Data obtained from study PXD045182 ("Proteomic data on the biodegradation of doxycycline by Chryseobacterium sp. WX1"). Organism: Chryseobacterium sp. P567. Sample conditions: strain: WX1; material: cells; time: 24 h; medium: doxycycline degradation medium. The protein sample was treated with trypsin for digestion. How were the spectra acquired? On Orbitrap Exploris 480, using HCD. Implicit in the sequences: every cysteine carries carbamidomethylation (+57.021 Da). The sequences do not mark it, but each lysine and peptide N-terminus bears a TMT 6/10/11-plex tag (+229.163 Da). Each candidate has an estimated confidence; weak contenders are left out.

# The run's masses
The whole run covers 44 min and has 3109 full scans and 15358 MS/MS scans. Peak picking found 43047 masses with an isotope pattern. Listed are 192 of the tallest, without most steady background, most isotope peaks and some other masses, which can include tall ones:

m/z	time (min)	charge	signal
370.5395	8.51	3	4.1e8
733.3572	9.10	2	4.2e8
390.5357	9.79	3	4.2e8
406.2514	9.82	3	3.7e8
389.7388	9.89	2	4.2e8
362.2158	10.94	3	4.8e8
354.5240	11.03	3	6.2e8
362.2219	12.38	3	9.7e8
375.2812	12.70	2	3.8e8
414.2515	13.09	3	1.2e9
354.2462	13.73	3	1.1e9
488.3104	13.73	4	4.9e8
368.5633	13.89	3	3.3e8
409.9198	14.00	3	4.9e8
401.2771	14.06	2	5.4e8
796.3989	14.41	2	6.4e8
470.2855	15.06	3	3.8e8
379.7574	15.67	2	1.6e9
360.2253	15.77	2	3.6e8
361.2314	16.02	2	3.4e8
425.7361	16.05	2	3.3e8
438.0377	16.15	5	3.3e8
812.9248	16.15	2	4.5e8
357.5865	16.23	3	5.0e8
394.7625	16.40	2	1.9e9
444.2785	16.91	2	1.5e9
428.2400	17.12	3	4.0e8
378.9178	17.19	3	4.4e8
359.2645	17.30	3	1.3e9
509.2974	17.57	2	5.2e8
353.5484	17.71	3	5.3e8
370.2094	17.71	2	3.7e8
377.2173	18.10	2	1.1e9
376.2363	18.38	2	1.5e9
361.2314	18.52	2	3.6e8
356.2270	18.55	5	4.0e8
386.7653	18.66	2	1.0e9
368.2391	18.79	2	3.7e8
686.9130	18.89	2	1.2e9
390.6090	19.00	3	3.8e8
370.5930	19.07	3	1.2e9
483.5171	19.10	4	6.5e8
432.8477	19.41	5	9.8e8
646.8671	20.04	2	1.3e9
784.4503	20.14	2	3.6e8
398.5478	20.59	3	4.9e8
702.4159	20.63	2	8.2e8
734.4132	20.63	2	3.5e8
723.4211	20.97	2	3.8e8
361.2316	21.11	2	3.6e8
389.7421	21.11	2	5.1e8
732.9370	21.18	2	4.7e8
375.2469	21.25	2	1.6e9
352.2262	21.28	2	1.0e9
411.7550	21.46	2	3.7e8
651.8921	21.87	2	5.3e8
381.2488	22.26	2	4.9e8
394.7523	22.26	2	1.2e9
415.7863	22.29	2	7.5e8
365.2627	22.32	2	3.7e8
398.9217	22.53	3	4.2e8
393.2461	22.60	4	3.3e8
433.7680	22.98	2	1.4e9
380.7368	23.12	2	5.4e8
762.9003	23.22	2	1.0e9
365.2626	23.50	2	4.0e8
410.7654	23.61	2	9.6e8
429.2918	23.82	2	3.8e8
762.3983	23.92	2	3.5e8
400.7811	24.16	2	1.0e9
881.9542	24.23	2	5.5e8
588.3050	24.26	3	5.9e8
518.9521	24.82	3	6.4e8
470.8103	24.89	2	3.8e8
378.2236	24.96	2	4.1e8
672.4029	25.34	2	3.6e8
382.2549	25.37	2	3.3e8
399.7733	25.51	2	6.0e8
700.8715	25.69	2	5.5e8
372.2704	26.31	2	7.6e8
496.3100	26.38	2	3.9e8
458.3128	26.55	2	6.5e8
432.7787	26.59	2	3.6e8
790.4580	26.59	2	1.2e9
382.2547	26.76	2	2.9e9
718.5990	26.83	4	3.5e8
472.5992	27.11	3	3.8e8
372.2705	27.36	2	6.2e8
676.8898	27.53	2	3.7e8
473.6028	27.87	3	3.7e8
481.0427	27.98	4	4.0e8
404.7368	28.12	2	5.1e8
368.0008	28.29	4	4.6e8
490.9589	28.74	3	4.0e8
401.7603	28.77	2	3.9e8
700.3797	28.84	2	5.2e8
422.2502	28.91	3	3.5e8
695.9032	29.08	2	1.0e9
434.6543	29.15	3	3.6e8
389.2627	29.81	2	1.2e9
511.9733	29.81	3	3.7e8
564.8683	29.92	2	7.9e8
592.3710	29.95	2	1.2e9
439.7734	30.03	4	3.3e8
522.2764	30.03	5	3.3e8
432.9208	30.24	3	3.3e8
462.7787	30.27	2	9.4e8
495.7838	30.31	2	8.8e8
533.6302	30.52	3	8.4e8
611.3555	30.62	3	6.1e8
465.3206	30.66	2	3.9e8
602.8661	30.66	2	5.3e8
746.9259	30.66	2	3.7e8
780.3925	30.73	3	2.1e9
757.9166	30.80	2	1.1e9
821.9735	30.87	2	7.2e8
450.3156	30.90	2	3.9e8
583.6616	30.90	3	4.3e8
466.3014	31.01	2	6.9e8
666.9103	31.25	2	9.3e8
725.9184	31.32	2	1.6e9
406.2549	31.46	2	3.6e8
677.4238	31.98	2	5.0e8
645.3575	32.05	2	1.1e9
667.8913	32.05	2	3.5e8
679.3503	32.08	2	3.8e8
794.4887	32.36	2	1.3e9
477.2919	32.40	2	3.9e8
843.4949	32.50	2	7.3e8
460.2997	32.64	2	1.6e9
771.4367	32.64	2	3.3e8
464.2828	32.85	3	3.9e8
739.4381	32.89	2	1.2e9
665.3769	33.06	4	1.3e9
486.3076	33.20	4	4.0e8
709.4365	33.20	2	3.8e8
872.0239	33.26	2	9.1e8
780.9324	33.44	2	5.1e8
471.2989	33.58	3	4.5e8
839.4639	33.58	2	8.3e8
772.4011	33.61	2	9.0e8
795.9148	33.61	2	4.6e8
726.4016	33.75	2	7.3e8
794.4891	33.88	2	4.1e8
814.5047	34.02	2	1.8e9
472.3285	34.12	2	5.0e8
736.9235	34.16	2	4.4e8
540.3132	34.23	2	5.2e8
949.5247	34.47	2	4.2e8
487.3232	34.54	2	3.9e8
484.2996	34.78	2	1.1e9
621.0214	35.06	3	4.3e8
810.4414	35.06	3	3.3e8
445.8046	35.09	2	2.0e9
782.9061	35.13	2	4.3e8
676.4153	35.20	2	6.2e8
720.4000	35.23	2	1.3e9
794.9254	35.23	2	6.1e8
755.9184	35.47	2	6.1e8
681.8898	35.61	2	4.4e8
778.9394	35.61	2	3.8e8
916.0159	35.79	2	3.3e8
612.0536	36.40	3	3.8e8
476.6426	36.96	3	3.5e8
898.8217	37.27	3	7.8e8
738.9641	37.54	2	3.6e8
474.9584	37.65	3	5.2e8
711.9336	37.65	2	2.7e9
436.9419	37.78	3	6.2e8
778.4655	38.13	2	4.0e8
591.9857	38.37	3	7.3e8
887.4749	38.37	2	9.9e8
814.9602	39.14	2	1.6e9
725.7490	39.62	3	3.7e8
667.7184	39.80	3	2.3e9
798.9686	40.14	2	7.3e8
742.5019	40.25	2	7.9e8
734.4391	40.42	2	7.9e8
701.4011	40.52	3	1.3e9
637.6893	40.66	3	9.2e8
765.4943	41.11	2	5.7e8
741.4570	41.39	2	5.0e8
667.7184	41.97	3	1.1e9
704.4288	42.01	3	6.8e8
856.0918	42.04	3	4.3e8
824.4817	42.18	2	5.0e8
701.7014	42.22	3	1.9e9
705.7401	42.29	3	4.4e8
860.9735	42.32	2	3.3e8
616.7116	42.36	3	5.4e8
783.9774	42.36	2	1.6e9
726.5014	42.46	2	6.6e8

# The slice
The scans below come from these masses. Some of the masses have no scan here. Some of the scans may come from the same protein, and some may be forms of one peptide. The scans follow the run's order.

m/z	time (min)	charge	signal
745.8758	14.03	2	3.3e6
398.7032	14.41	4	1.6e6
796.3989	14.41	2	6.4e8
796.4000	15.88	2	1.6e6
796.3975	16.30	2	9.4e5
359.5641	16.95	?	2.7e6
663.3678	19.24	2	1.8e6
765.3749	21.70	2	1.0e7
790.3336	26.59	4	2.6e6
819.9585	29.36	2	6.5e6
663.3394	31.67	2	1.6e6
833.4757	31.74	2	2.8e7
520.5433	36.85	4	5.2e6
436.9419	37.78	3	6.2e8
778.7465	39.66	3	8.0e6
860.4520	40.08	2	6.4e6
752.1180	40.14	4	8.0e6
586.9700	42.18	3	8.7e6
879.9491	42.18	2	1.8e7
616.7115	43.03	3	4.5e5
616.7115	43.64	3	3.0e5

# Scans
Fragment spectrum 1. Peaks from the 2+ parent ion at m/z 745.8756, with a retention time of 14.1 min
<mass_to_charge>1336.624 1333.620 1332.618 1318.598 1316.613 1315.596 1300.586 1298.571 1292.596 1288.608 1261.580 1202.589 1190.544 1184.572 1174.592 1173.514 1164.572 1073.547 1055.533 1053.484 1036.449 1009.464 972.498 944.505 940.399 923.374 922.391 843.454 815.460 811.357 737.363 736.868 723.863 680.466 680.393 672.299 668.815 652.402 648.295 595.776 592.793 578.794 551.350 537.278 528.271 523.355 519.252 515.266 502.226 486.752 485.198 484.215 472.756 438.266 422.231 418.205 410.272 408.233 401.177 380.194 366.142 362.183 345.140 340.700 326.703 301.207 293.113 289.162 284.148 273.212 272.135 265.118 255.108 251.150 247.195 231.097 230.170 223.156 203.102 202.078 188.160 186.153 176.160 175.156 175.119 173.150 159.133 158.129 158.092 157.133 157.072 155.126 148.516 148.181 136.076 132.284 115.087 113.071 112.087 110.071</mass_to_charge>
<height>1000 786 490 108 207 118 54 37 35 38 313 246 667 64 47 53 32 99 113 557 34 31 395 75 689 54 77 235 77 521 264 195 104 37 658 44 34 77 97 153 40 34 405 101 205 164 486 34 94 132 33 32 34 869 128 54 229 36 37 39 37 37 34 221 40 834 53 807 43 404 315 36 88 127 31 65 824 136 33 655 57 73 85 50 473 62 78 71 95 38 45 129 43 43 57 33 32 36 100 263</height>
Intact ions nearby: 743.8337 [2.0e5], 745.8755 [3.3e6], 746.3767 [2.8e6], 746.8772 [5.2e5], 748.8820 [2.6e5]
Ions assigned: imm H (110.07), imm R-17 (112.09), imm Y (136.08), y1-17 (158.09), y1 (175.12), int. ET-28 (203.10), int. HI-28 (223.16), whole tag (230.17), int. ET (231.10), int. HI (251.15), int. EY-28 (265.12), y2-17 (272.14), a1 (273.21), y2 (289.16), int. EY (293.11), b1 (301.21), int. TEN (345.14), int. HIE-18 (362.18), int. HIE (380.19), y3-17 (401.18), a2 (410.27), y3 (418.21), b5^2+ (422.23), b2 (438.27), b6^2+ (486.75), y4-17 (502.23), y4 (519.25), a3 (523.36), b7-18^2+ (528.27), b7^2+ (537.28), b3 (551.35), b8-18^2+ (592.79), y9^2+ (595.78), y5 (648.30), a4 (652.40), b4 (680.39), prec-18^2+ (736.87), prec-17^2+ (737.36), y6 (811.36), a5 (815.46), b5 (843.45), y7-18 (922.39), y7-17 (923.37), y7 (940.40), a6 (944.51), b6 (972.50), y8-17 (1036.45), y8 (1053.48), b7-18 (1055.53), b7 (1073.55), y9-17 (1173.51), a8 (1174.59), b8-18 (1184.57), y9 (1190.54), b8 (1202.59)
Interpretation: AHIEYETENR
Confidence: near certain, 99%

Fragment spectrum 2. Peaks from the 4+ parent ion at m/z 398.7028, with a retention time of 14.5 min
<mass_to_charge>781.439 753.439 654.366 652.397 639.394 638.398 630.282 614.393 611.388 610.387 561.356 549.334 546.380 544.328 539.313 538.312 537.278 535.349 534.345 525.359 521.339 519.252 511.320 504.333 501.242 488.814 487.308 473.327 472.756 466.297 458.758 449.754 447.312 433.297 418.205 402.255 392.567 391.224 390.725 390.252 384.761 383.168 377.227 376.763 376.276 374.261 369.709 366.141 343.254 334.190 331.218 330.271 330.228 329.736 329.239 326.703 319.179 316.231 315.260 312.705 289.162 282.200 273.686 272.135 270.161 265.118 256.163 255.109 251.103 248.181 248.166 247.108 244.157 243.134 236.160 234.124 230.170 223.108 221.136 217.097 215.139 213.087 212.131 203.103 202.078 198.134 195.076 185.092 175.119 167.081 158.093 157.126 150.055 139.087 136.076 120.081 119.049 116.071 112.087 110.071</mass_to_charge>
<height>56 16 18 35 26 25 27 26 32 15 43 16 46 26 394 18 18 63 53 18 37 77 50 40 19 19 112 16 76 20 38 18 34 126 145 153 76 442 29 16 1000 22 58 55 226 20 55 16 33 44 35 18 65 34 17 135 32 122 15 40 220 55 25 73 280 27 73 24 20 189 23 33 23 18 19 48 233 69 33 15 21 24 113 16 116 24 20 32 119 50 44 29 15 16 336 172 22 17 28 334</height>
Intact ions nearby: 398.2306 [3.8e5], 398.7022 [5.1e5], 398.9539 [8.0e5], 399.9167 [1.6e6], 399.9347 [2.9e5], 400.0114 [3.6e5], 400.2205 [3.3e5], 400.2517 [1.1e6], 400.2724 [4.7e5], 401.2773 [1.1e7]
Against scan 1, the neutral mass is about 101.05 Da heavier. Shared peaks include scan 1's y1, y2, y3 and y4. Moved by the same mass, divided by the ion's charge: that scan's b1 to 402.26 (b2 here), b2 to 539.31 (b3 here), b3 to 652.40 (b4 here), b4 to 781.44 (b5 here), b5^2+ to 472.76 (b6^2+ here).
Ions assigned: imm H (110.07), imm R-17 (112.09), imm Y (136.08), y1-17 (158.09), y1 (175.12), int. IE-28 (215.14), whole tag (230.17), int. IE (243.13), b3^2+ (270.16), y2-17 (272.14), y2 (289.16), b4^2+ (326.70), b1 (331.22), a2 (374.26), b5^2+ (391.22), b2 (402.26), y3 (418.21), b6^2+ (472.76), y4-18 (501.24), a3 (511.32), y4 (519.25), b7^2+ (537.28), b3 (539.31), y5-18 (630.28), b4 (652.40), b5 (781.44)
Interpretation: TAHIEYETENR
Confidence: near certain, 99%

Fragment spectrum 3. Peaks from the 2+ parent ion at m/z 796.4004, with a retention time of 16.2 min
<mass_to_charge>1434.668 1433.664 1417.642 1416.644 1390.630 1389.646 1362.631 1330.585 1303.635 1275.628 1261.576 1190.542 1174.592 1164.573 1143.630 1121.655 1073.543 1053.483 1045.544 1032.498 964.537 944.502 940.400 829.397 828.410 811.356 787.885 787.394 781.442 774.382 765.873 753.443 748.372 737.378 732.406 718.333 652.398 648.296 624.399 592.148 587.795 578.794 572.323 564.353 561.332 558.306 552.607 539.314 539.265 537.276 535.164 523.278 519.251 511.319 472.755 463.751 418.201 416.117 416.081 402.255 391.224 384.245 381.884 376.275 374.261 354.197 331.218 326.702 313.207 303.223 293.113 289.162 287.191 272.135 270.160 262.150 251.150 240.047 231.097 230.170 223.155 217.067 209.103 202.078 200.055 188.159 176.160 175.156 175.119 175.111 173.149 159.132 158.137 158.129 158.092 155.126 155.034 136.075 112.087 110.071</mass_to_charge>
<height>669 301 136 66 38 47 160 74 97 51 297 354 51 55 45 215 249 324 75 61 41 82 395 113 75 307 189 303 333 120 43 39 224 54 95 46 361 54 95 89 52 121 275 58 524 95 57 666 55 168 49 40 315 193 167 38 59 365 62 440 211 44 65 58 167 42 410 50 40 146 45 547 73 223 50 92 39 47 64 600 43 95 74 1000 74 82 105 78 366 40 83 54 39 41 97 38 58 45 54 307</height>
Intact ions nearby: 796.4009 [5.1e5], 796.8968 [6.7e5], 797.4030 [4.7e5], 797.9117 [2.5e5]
Same neutral mass as scan 2, at another charge, but 2 min later. Shared peaks include scan 2's b5, b5^2+, b6^2+, b7^2+, y1, y2, y3 and y4.
Ions assigned: imm H (110.07), imm R-17 (112.09), imm Y (136.08), y1-17 (158.09), y1 (175.12), int. AH (209.10), int. HI-28 (223.16), whole tag (230.17), int. ET (231.10), int. HI (251.15), y2-17 (272.14), y2 (289.16), int. EY (293.11), a1 (303.22), b1 (331.22), a2 (374.26), b2-18 (384.25), b5^2+ (391.22), b2 (402.26), y3 (418.20), b6-18^2+ (463.75), b6^2+ (472.76), a3 (511.32), y4 (519.25), b7^2+ (537.28), b3 (539.31), b8-18^2+ (578.79), b8^2+ (587.80), a4 (624.40), y5 (648.30), b4 (652.40), a5 (753.44), b5 (781.44), prec-18^2+ (787.39), prec-17^2+ (787.89), y6 (811.36), y7 (940.40), b6 (944.50), a7 (1045.54), y8 (1053.48), b7 (1073.54), b8 (1174.59), y9 (1190.54), y10 (1261.58), b9 (1303.64)
Interpretation: TAHIEYETENR
Confidence: near certain, 99%

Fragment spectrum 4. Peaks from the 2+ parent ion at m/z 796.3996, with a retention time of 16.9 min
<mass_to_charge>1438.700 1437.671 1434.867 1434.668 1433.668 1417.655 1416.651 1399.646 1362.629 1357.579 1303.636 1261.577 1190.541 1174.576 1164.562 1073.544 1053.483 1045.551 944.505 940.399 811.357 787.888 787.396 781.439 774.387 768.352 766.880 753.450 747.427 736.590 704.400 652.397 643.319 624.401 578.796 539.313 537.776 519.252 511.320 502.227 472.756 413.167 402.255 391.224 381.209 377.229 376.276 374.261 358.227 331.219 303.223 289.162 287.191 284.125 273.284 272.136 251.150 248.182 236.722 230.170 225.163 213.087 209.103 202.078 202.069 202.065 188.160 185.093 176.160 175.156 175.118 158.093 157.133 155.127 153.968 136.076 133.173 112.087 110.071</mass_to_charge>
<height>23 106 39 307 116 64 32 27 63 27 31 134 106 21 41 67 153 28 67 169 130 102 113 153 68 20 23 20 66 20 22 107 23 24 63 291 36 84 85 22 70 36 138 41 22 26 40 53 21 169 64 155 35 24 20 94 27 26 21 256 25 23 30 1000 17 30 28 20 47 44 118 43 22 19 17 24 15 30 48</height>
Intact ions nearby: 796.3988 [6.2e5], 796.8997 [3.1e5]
The same precursor as scan 3. Shared peaks include that scan's y1, y2, y4, y6, y7, y8, y9 and y10.
Ions assigned: imm H (110.07), imm R-17 (112.09), imm Y (136.08), y1-17 (158.09), y1 (175.12), int. AH (209.10), whole tag (230.17), int. HI (251.15), y2-17 (272.14), y2 (289.16), a1 (303.22), b1 (331.22), a2 (374.26), b5^2+ (391.22), b2 (402.26), b6^2+ (472.76), y4-17 (502.23), a3 (511.32), y4 (519.25), b3 (539.31), b8-18^2+ (578.80), a4 (624.40), b9-18^2+ (643.32), b4 (652.40), a5 (753.45), b5 (781.44), prec-18^2+ (787.40), prec-17^2+ (787.89), y6 (811.36), y7 (940.40), b6 (944.51), a7 (1045.55), y8 (1053.48), b7 (1073.54), y9 (1190.54), y10 (1261.58), b9 (1303.64)
Interpretation: TAHIEYETENR
Confidence: near certain, 99%

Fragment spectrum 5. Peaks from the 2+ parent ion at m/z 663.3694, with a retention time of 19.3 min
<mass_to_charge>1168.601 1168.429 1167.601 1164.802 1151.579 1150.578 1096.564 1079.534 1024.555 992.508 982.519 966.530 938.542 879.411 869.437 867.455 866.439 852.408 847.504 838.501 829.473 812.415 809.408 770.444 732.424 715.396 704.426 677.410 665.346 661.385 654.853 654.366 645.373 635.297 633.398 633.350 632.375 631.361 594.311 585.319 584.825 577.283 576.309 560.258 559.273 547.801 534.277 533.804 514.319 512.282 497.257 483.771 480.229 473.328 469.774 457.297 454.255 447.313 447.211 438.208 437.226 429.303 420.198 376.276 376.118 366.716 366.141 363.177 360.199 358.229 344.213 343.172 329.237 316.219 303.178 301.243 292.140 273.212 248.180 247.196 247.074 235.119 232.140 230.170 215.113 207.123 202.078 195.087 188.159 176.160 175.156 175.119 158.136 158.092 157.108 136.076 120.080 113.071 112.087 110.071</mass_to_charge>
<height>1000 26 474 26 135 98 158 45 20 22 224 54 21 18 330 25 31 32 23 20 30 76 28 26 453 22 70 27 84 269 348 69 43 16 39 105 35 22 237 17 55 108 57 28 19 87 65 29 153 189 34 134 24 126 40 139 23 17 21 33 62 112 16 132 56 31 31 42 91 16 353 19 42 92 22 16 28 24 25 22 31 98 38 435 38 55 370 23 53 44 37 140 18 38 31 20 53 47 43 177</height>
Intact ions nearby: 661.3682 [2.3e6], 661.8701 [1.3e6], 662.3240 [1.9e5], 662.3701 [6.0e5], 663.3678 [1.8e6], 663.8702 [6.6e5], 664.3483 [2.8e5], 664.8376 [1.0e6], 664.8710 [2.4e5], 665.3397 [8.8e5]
Ions assigned: imm H (110.07), imm R-17 (112.09), imm F (120.08), y1-18 (157.11), y1-17 (158.09), y1 (175.12), int. HG (195.09), int. PH-28 (207.12), y2-17 (215.11), whole tag (230.17), y2 (232.14), int. PH (235.12), int. PHG (292.14), y3 (303.18), a1 (316.22), y4-17 (343.17), b1 (344.21), y4 (360.20), int. APHG (363.18), int. PHGAG (420.20), a2 (429.30), b2 (457.30), y5-17 (480.23), b7^2+ (483.77), y5 (497.26), b8^2+ (512.28), b3 (514.32), b9^2+ (547.80), b10^2+ (576.31), y6-17 (577.28), y6 (594.31), prec-18^2+ (654.37), prec-17^2+ (654.85), b4 (661.39), y7 (665.35), a5 (704.43), b5-17 (715.40), b5 (732.42), y8 (812.42), b6 (829.47), y9-17 (852.41), y9 (869.44), a7 (938.54), b7 (966.53), y10 (982.52)
Interpretation: NLGFAPHGAGR
Confidence: near certain, 99%

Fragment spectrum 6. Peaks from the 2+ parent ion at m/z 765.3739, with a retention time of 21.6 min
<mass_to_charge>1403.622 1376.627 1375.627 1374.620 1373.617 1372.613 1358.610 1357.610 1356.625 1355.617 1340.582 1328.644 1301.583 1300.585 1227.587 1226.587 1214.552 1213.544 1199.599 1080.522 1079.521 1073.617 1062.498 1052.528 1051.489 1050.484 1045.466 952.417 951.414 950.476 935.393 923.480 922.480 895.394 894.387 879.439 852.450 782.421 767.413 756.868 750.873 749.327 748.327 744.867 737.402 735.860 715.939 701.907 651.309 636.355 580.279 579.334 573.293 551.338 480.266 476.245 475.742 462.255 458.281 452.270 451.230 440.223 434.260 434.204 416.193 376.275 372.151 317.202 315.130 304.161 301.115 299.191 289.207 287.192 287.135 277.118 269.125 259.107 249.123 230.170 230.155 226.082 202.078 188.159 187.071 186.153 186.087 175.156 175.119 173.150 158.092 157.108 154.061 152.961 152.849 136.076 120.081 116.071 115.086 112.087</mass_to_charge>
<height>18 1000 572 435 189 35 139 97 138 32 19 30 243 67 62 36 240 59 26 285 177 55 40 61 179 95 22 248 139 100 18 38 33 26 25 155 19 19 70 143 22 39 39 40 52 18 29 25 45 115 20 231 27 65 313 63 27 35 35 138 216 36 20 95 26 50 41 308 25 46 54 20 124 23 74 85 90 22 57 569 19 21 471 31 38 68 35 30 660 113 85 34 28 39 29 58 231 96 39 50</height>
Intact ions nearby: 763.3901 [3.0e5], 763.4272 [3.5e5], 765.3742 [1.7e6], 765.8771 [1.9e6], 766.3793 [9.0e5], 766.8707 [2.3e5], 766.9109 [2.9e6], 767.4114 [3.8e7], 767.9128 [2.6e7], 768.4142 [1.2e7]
Ions assigned: imm R-17 (112.09), imm F (120.08), imm Y (136.08), y1-18 (157.11), y1-17 (158.09), y1 (175.12), whole tag (230.17), y2-17 (287.14), a1 (289.21), int. GEN (301.12), y2 (304.16), int. ENA (315.13), b1 (317.20), int. GENA (372.15), y3-17 (434.20), y3 (451.23), a2 (452.27), b2-18 (462.26), b2 (480.27), a3 (551.34), b3 (579.33), b4 (636.36), y5 (651.31), y6-17 (748.33), prec-17^2+ (756.87), b6 (879.44), y7 (894.39), y7 13C (895.39), a7 (922.48), a7 13C (923.48), b7 (950.48), y8 (951.41), y9 (1050.48), b8-17 (1062.50), b8 (1079.52), y10 (1213.54), b9 (1226.59)
Interpretation: SYVGENAEFER
Confidence: near certain, 99%

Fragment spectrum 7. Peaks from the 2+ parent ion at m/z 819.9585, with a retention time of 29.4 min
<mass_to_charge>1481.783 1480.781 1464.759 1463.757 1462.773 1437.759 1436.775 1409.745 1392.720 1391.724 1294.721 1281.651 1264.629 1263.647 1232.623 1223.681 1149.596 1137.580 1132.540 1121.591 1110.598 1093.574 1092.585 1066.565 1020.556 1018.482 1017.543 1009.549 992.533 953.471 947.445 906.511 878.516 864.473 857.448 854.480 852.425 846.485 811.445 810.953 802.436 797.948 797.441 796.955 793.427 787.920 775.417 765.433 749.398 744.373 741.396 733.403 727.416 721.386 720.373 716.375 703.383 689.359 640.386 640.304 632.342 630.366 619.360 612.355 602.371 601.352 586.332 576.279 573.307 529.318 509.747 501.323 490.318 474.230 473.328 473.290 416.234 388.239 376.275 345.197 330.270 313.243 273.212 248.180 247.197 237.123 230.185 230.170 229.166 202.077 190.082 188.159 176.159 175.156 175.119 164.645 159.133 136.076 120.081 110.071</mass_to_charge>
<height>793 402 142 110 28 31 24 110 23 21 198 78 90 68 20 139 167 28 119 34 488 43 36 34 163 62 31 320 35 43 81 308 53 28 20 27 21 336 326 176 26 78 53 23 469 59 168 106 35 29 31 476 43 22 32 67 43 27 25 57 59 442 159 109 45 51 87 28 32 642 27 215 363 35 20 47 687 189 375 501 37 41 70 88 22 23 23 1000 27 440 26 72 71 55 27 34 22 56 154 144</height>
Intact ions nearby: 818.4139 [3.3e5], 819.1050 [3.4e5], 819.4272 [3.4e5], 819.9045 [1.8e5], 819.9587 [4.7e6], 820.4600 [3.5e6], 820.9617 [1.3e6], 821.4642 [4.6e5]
Ions assigned: imm Y (136.08), whole tag (230.17), b1 (345.20), y1 (376.28), a2 (388.24), b2 (416.23), y2-17 (473.29), y2 (490.32), a3 (501.32), b3 (529.32), y3-18 (601.35), a4 (602.37), y3 (619.36), b4 (630.37), y4-17 (716.38), y4 (733.40), a5 (765.43), b5-18 (775.42), b5 (793.43), prec-18^2+ (810.95), prec-17^2+ (811.45), y5 (846.49), a6 (878.52), b6 (906.51), y6-17 (992.53), y6 (1009.55), b7 (1020.56), y7-18 (1092.59), y7-17 (1093.57), y7 (1110.60), b8 (1149.60), y8 (1223.68), b9 (1263.65), y9 (1294.72)
Interpretation: DAITYINENK
Confidence: near certain, 99%

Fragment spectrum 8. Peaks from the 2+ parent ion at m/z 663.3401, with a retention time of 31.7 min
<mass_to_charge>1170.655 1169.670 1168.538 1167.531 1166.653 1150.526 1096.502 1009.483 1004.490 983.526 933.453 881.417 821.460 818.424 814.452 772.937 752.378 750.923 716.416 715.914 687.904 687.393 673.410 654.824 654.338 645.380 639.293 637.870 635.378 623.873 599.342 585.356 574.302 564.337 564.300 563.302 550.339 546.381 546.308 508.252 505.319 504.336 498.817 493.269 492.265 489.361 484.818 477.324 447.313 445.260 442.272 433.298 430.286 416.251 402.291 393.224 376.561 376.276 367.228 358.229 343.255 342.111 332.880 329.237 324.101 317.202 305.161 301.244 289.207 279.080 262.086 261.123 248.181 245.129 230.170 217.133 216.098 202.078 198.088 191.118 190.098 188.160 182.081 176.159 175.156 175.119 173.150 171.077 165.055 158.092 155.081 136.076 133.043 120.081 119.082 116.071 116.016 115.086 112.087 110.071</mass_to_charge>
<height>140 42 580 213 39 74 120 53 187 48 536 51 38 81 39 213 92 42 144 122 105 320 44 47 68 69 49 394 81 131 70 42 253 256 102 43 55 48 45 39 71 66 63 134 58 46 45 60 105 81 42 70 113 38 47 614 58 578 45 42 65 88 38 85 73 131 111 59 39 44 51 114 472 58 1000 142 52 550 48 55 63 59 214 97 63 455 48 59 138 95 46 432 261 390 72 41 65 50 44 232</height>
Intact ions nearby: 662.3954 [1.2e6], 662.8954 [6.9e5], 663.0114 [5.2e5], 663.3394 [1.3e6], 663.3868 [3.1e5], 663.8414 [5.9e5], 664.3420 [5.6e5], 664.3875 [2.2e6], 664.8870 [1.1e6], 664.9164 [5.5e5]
Ions assigned: imm R-17 (112.09), imm F (120.08), y1-17 (158.09), y1 (175.12), whole tag (230.17), a1 (289.21), y2-17 (305.16), b1 (317.20), y3 (393.22), b2 (445.26), y4 (508.25), a3 (546.31), b3 (574.30), y5 (639.29), prec-18^2+ (654.34), prec-17^2+ (654.82), b4 (687.39), y6 (752.38), b5 (818.42), y7 (881.42), b6 (933.45), b7 (1004.49), y8 (1009.48)
Interpretation: SQELMDAFR
Confidence: near certain, 99%

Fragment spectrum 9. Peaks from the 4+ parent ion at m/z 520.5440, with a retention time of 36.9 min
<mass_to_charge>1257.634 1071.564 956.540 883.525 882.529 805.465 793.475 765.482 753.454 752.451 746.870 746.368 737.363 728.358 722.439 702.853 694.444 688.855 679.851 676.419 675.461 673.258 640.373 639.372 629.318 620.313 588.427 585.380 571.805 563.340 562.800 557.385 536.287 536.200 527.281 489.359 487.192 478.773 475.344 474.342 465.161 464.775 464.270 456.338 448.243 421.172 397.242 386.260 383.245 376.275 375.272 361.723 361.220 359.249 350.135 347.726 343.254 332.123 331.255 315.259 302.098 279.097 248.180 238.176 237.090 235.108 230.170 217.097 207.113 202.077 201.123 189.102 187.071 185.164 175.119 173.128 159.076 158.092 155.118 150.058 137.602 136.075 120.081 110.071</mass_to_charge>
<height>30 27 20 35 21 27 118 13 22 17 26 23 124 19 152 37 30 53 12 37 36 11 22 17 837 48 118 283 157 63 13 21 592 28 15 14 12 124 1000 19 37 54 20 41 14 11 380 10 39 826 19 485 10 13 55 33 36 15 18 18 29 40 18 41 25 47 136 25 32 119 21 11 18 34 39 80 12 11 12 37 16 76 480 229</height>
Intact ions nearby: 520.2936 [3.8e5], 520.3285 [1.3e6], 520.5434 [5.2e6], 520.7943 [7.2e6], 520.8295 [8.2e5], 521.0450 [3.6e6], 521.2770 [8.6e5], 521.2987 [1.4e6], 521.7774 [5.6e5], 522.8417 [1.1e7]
Ions assigned: imm H (110.07), imm F (120.08), imm Y (136.08), int. DA-28 (159.08), int. SI-28 (173.13), int. DA (187.07), int. SI (201.12), int. AY-28 (207.11), whole tag (230.17), int. AY (235.11), y2^2+ (238.18), int. YD (279.10), int. DAD (302.10), a1 (315.26), b1 (343.25), int. AYD (350.14), y1-17 (359.25), b4^2+ (361.72), y1 (376.28), b5^2+ (397.24), int. AYDA (421.17), b2 (456.34), int. YDAD (465.16), y2 (475.34), b6^2+ (478.77), int. HAYD (487.19), b7-18^2+ (527.28), b7^2+ (536.29), a3 (557.39), b8-18^2+ (562.80), b8^2+ (571.81), b3 (585.38), y3 (588.43), b9-18^2+ (620.31), b9^2+ (629.32), y4 (675.46), a4 (694.44), b10^2+ (702.85), b4 (722.44), b11-18^2+ (737.36), b11^2+ (746.37), b11^2+ 13C (746.87), a5 (765.48), b5 (793.48), b6 (956.54), b7 (1071.56), b9 (1257.63)
Interpretation: ILEHAYDADFSIVK
Confidence: near certain, 99%

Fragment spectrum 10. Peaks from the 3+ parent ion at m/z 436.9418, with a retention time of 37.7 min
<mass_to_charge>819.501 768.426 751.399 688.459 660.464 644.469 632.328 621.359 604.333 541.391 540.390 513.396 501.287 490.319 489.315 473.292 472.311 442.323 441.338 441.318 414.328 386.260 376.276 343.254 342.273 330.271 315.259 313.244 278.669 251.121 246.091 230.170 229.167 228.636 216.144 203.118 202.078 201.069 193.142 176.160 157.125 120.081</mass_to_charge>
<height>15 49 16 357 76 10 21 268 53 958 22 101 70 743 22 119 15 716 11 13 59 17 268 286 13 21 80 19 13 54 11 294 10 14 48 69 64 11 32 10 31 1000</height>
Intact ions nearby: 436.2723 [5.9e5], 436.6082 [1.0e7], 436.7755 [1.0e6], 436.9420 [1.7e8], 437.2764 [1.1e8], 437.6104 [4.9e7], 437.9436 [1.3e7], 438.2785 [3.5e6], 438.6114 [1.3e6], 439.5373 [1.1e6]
Ions assigned: imm F (120.08), whole tag (230.17), int. MN (246.09), a1 (315.26), b1 (343.25), y1 (376.28), a2 (414.33), b2 (442.32), y2-18 (472.31), y2-17 (473.29), y2 (490.32), a3 (513.40), b3 (541.39), y3-17 (604.33), y3 (621.36), a4 (660.46), b4 (688.46), y4-17 (751.40), y4 (768.43), b5 (819.50)
Interpretation: IVVFMNK
Confidence: near certain, 99%

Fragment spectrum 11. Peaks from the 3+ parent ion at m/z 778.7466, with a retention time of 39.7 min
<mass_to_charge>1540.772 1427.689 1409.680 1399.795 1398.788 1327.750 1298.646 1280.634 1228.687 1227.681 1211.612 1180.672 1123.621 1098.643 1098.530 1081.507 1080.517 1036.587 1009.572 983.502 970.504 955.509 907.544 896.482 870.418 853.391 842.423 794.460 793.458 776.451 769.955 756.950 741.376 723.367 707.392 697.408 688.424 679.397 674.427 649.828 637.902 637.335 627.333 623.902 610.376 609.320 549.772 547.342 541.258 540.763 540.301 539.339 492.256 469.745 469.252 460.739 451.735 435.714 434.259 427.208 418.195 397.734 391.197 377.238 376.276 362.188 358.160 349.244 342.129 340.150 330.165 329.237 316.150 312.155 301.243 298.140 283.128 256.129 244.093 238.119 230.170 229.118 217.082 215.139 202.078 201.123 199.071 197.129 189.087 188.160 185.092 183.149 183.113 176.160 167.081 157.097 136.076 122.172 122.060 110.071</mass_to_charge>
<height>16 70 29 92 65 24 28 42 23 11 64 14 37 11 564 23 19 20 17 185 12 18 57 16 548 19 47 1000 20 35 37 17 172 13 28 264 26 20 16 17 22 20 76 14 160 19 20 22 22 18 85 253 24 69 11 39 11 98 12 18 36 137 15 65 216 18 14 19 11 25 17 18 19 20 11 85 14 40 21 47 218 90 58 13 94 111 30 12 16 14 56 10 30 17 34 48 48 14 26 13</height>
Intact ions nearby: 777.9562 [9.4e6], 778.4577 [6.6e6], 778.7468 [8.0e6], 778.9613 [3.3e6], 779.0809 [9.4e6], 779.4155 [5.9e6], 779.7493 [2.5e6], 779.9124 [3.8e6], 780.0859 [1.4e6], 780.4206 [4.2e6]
Ions assigned: imm Y (136.08), int. PS-28 (157.10), int. PS-18 (167.08), int. IS-18 (183.11), int. PS (185.09), int. SE-28 (189.09), int. SE-18 (199.07), int. IS (201.12), int. SE (217.08), int. ID (229.12), whole tag (230.17), int. PSA-18 (238.12), int. NE (244.09), int. PSA (256.13), int. DIS-18 (298.14), int. ISE-18 (312.16), int. DIS (316.15), int. ISE (330.17), int. EID-18 (340.15), a1 (349.24), int. EID (358.16), y1 (376.28), b1 (377.24), y5^2+ (397.73), y2 (539.34), b2 (540.30), b3-18 (609.32), y3 (610.38), b3 (627.33), y4-18 (679.40), y4 (697.41), b4-18 (723.37), b4 (741.38), y5-18 (776.45), y5 (794.46), a5 (842.42), b5-17 (853.39), b5 (870.42), y6 (907.54), a6 (955.51), y15-18^2+ (970.50), b6 (983.50), y7 (1036.59), b7-18 (1080.52), b7-17 (1081.51), b7 (1098.53), y8 (1123.62), b8 (1211.61), b9-18 (1280.63), b9 (1298.65), b10-18 (1409.68), b10 (1427.69), b11 (1540.77)
Interpretation: FYSNEIDISELPSAYK
Confidence: near certain, 99%

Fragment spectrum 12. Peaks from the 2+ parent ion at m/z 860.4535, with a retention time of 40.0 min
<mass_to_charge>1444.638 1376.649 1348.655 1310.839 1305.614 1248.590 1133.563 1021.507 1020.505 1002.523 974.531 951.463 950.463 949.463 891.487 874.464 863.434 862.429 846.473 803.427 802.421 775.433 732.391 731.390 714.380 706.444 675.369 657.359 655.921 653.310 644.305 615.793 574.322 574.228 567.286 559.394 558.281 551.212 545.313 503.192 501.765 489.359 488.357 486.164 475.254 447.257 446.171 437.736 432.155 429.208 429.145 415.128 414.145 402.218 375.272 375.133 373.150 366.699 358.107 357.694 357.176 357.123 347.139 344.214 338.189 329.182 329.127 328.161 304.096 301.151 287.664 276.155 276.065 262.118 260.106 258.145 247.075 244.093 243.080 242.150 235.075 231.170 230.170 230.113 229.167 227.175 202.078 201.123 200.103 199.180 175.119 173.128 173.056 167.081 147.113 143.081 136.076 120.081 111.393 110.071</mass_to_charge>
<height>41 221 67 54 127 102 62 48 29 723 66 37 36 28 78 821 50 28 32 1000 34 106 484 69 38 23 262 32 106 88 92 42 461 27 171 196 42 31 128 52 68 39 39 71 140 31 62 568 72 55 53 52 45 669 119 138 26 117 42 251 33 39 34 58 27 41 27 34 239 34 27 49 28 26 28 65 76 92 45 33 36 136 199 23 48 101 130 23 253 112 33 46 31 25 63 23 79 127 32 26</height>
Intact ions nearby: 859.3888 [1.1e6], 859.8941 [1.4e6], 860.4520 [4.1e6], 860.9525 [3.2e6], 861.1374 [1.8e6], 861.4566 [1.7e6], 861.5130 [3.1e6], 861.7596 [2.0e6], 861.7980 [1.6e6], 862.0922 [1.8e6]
Ions assigned: int. AA (143.08), int. DG (173.06), int. VT-28 (173.13), int. IL-28 (199.18), int. AQ (200.10), int. VT (201.12), int. IL (227.18), int. TGA (230.11), whole tag (230.17), y2 (231.17), int. GAI (242.15), int. DGA (244.09), int. MD (247.08), int. VTG (258.15), int. QM (260.11), int. TGAA (301.15), int. MDG (304.10), int. GAAQ (328.16), int. VTGA (329.18), b1 (344.21), int. DGAI (357.18), int. QMD (375.13), int. QMDG (432.16), int. AQMD (446.17), a2 (447.26), b2 (475.25), b3 (574.32), b4-18 (657.36), b4 (675.37), b5-18 (714.38), b5 (732.39), a6 (775.43), b6 (803.43), a7 (846.47), b7 (874.46), a8 (974.53), b8 (1002.52), b9 (1133.56), b10 (1248.59), b11 (1305.61), a12 (1348.66), b12 (1376.65)
Interpretation: NMVTGAAQMDGAILV
Confidence: near certain, 99%

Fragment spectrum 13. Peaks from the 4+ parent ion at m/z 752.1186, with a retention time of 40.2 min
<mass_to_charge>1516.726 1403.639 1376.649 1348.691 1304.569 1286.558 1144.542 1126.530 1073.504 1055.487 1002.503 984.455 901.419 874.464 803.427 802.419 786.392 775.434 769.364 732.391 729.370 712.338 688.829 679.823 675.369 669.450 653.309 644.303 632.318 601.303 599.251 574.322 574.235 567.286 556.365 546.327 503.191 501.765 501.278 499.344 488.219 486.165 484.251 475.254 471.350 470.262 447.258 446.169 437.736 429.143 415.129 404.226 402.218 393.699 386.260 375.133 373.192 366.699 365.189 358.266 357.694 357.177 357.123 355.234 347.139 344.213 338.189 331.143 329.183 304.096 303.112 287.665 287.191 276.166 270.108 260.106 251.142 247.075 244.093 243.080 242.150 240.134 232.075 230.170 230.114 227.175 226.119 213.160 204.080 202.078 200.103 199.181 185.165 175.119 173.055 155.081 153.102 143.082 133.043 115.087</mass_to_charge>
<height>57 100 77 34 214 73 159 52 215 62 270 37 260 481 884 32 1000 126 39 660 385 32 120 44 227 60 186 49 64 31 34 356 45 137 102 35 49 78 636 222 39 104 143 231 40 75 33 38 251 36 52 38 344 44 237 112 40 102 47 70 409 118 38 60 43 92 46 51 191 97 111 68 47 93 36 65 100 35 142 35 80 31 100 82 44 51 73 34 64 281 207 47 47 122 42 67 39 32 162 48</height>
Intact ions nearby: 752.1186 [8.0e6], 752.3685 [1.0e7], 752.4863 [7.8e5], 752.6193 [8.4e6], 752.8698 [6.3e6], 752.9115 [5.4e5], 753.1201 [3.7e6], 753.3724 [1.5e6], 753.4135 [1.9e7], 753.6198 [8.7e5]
Relative to scan 12, this peptide measures about 1285.55 Da heavier. The peaks in common include that scan's b1, b2, b3, b4, b5, b6, b7 and b12. Moved by the same mass: that scan's y2 to 1516.73 (y14 here).
Ions assigned: int. AA-28 (115.09), imm C(cam) (133.04), int. AA (143.08), int. GP (155.08), int. DG (173.06), y1 (175.12), int. LV-28 (185.17), int. IL-28 (199.18), int. AQ (200.10), int. CA-28 (204.08), int. LV (213.16), int. PQ (226.12), int. IL (227.18), int. QT (230.11), whole tag (230.17), int. CA (232.08), int. GAI (242.15), int. DGA (244.09), int. MD (247.08), y4^2+ (251.14), int. QM (260.11), int. DGP (270.11), y2 (276.17), int. CAA (303.11), int. MDG (304.10), int. VTGA (329.18), int. AQM (331.14), b1 (344.21), int. GAIL (355.23), int. DGAI (357.18), y6^2+ (365.19), int. LVC (373.19), int. QMD (375.13), y7^2+ (393.70), y3 (404.23), int. AQMD (446.17), a2 (447.26), b2 (475.25), y4-17 (484.25), y4 (501.28), a3 (546.33), b3 (574.32), y5 (632.32), b4 (675.37), y6-17 (712.34), y6 (729.37), b5 (732.39), y7-17 (769.36), a6 (775.43), y7 (786.39), b6 (803.43), b7 (874.46), y8 (901.42), y9-18 (984.46), y10-18 (1055.49), y10 (1073.50), y11-18 (1126.53), y11 (1144.54), y12-18 (1286.56), y12 (1304.57), b12 (1376.65), y13 (1403.64), y14 (1516.73)
Interpretation: NMVTGAAQMDGAILVCAATDGPMPQTR
Confidence: near certain, 99%

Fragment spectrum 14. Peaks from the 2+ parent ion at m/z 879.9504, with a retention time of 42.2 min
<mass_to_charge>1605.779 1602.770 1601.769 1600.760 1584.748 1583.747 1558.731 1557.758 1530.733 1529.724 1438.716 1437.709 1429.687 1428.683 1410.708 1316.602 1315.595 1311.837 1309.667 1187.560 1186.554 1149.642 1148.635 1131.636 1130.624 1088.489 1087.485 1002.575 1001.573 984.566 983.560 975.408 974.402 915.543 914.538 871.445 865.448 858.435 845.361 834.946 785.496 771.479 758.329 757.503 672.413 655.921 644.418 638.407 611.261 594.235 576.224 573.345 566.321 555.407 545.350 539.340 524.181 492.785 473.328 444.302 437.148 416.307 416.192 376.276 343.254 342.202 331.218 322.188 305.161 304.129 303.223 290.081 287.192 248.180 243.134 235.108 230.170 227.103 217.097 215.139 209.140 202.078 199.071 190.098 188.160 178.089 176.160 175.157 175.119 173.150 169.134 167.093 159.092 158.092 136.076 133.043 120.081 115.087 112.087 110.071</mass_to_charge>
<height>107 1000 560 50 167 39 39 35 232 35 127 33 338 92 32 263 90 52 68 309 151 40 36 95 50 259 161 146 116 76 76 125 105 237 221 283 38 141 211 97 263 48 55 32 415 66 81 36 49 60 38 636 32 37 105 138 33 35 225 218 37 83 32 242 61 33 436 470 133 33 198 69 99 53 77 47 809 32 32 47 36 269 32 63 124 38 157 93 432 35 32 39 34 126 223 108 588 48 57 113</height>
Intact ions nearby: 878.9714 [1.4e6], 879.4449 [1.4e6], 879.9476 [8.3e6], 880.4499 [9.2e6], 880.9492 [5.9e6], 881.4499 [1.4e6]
Ions assigned: imm R-17 (112.09), imm F (120.08), imm C(cam) (133.04), y1-17 (158.09), y1 (175.12), int. LE-28 (215.14), int. SF-18 (217.10), whole tag (230.17), int. SF (235.11), int. LE (243.13), int. CE (290.08), a1 (303.22), y2-17 (305.16), y2 (322.19), b1 (331.22), int. LEV (342.20), a2 (416.31), int. FCE (437.15), b2 (444.30), int. ESFC (524.18), a3 (545.35), b3 (573.35), y4-17 (594.24), y4 (611.26), a4 (644.42), b4 (672.41), a5 (757.50), y5 (758.33), b5 (785.50), y6 (845.36), b6 (914.54), b6 13C (915.54), y7 (974.40), y7 13C (975.41), b7-18 (983.56), b7-18 13C (984.57), b7 (1001.57), b7 13C (1002.58), y8 (1087.49), b8-18 (1130.62), b8 (1148.64), b8 13C (1149.64), y9 (1186.55), y10 (1315.60), y11 (1428.68), b10 (1437.71)
Interpretation: TLEVLESFCEFR
Confidence: near certain, 99%

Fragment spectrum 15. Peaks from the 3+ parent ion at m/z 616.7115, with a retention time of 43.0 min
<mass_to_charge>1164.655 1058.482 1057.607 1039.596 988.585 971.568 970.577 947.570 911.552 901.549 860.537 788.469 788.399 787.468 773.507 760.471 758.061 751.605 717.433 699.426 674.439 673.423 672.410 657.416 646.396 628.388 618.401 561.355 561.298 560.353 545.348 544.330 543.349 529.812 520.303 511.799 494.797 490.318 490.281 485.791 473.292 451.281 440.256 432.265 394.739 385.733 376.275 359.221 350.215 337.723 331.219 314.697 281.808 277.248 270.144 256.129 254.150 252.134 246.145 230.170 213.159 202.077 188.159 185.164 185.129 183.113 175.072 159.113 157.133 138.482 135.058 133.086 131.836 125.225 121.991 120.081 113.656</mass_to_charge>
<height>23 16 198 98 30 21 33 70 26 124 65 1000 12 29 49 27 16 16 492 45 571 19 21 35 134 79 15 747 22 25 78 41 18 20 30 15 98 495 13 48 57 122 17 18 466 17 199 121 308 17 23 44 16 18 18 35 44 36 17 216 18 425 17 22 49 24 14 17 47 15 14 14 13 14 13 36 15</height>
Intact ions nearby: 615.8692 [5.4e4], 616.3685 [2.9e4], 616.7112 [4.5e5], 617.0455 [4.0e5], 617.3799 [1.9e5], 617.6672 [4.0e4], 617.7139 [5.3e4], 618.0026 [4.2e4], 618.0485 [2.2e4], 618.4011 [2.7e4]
Ions assigned: int. AI-28 (157.13), int. SS (175.07), int. AI (185.13), int. VL-28 (185.16), int. VL (213.16), whole tag (230.17), b1 (331.22), y4^2+ (337.72), y1 (376.28), b2 (432.27), y2-17 (473.29), y2 (490.32), y3-17 (544.33), b3 (545.35), y3 (561.36), a4 (618.40), b4-18 (628.39), b4 (646.40), y4-17 (657.42), y4 (674.44), b5-18 (699.43), b5 (717.43), a6 (760.47), y5 (773.51), b6 (788.47), y6 (860.54), b7 (901.55), y7 (947.57), b8-18 (970.58), b8 (988.59), b9-18 (1057.61)
Interpretation: TTLTAAISSVLANK
Confidence: near certain, 99%

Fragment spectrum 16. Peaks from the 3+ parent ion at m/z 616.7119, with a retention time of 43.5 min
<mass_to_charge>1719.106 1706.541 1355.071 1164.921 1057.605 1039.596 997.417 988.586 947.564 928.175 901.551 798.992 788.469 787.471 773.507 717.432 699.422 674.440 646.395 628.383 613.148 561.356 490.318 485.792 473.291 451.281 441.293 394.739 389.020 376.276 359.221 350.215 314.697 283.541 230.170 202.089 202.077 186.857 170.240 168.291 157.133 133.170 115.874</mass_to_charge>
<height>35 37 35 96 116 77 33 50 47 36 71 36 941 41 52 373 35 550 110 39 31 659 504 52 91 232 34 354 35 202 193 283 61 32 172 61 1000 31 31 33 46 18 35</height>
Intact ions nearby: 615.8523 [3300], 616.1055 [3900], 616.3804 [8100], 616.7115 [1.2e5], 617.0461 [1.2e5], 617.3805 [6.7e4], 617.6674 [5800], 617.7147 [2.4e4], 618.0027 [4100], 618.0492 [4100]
Same precursor as scan 15. Recurring here: that scan's b7, b8, y1, y2, y3, y4, y5 and y7.
Ions assigned: whole tag (230.17), y1 (376.28), y2-17 (473.29), y2 (490.32), y3 (561.36), b4-18 (628.38), b4 (646.40), y4 (674.44), b5-18 (699.42), b5 (717.43), y5 (773.51), b6 (788.47), b7 (901.55), y7 (947.56), b8 (988.59), b9-18 (1057.61)
Interpretation: TTLTAAISSVLANK
Confidence: near certain, 99%

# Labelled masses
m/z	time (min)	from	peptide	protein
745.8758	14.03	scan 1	AHIEYETENR	tuf
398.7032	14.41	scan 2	TAHIEYETENR	tuf
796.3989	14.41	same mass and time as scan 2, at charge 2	TAHIEYETENR	tuf
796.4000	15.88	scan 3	TAHIEYETENR	tuf
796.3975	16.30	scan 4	TAHIEYETENR	tuf
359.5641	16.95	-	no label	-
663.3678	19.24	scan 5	NLGFAPHGAGR	3'-phosphate/5'-hydroxy nucleic acid ligase (A0A411DQJ7)
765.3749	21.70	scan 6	SYVGENAEFER	CoA transferase subunit A (A0A411DLU1)
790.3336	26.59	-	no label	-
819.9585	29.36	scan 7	DAITYINENK	3'-phosphate/5'-hydroxy nucleic acid ligase (A0A411DQJ7)
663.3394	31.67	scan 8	SQELMDAFR	3'-phosphate/5'-hydroxy nucleic acid ligase (A0A411DQJ7)
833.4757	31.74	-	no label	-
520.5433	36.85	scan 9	ILEHAYDADFSIVK	CoA transferase subunit A (A0A411DLU1)
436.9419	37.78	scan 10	IVVFMNK	tuf
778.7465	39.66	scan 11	FYSNEIDISELPSAYK	3'-phosphate/5'-hydroxy nucleic acid ligase (A0A411DQJ7)
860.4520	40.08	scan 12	NMVTGAAQMDGAILV	tuf
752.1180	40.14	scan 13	NMVTGAAQMDGAILVCAATDGPMPQTR	tuf
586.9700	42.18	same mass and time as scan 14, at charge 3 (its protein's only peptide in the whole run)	TLEVLESFCEFR	Uncharacterized protein (A0A0N1KRX4) (rests on one peptide)
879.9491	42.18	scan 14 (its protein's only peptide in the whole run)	TLEVLESFCEFR	Uncharacterized protein (A0A0N1KRX4) (rests on one peptide)
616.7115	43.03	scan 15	TTLTAAISSVLANK	tuf
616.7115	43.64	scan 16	TTLTAAISSVLANK	tuf

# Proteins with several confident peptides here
- Scans 1, 2, 3, 4, 10, 12, 13, 15 and 16: 6 peptides of Elongation factor Tu (tuf, A0A0N0ZV85, Chryseobacterium indologenes). These scans cover residues 26-39, 65-75, 91-117 and 131-137 of its 395 residues.
- Scans 5, 7, 8 and 11: 4 peptides of 3'-phosphate/5'-hydroxy nucleic acid ligase (EU348_16235, A0A411DQJ7, Chryseobacterium indologenes). These scans cover residues 21-30, 169-177, 357-367 and 398-413 of its 460 residues.
- Scans 6 and 9: 2 peptides of CoA transferase subunit A (EU348_08690, A0A411DLU1, Chryseobacterium indologenes). These scans cover residues 77-87 and 143-156 of its 233 residues.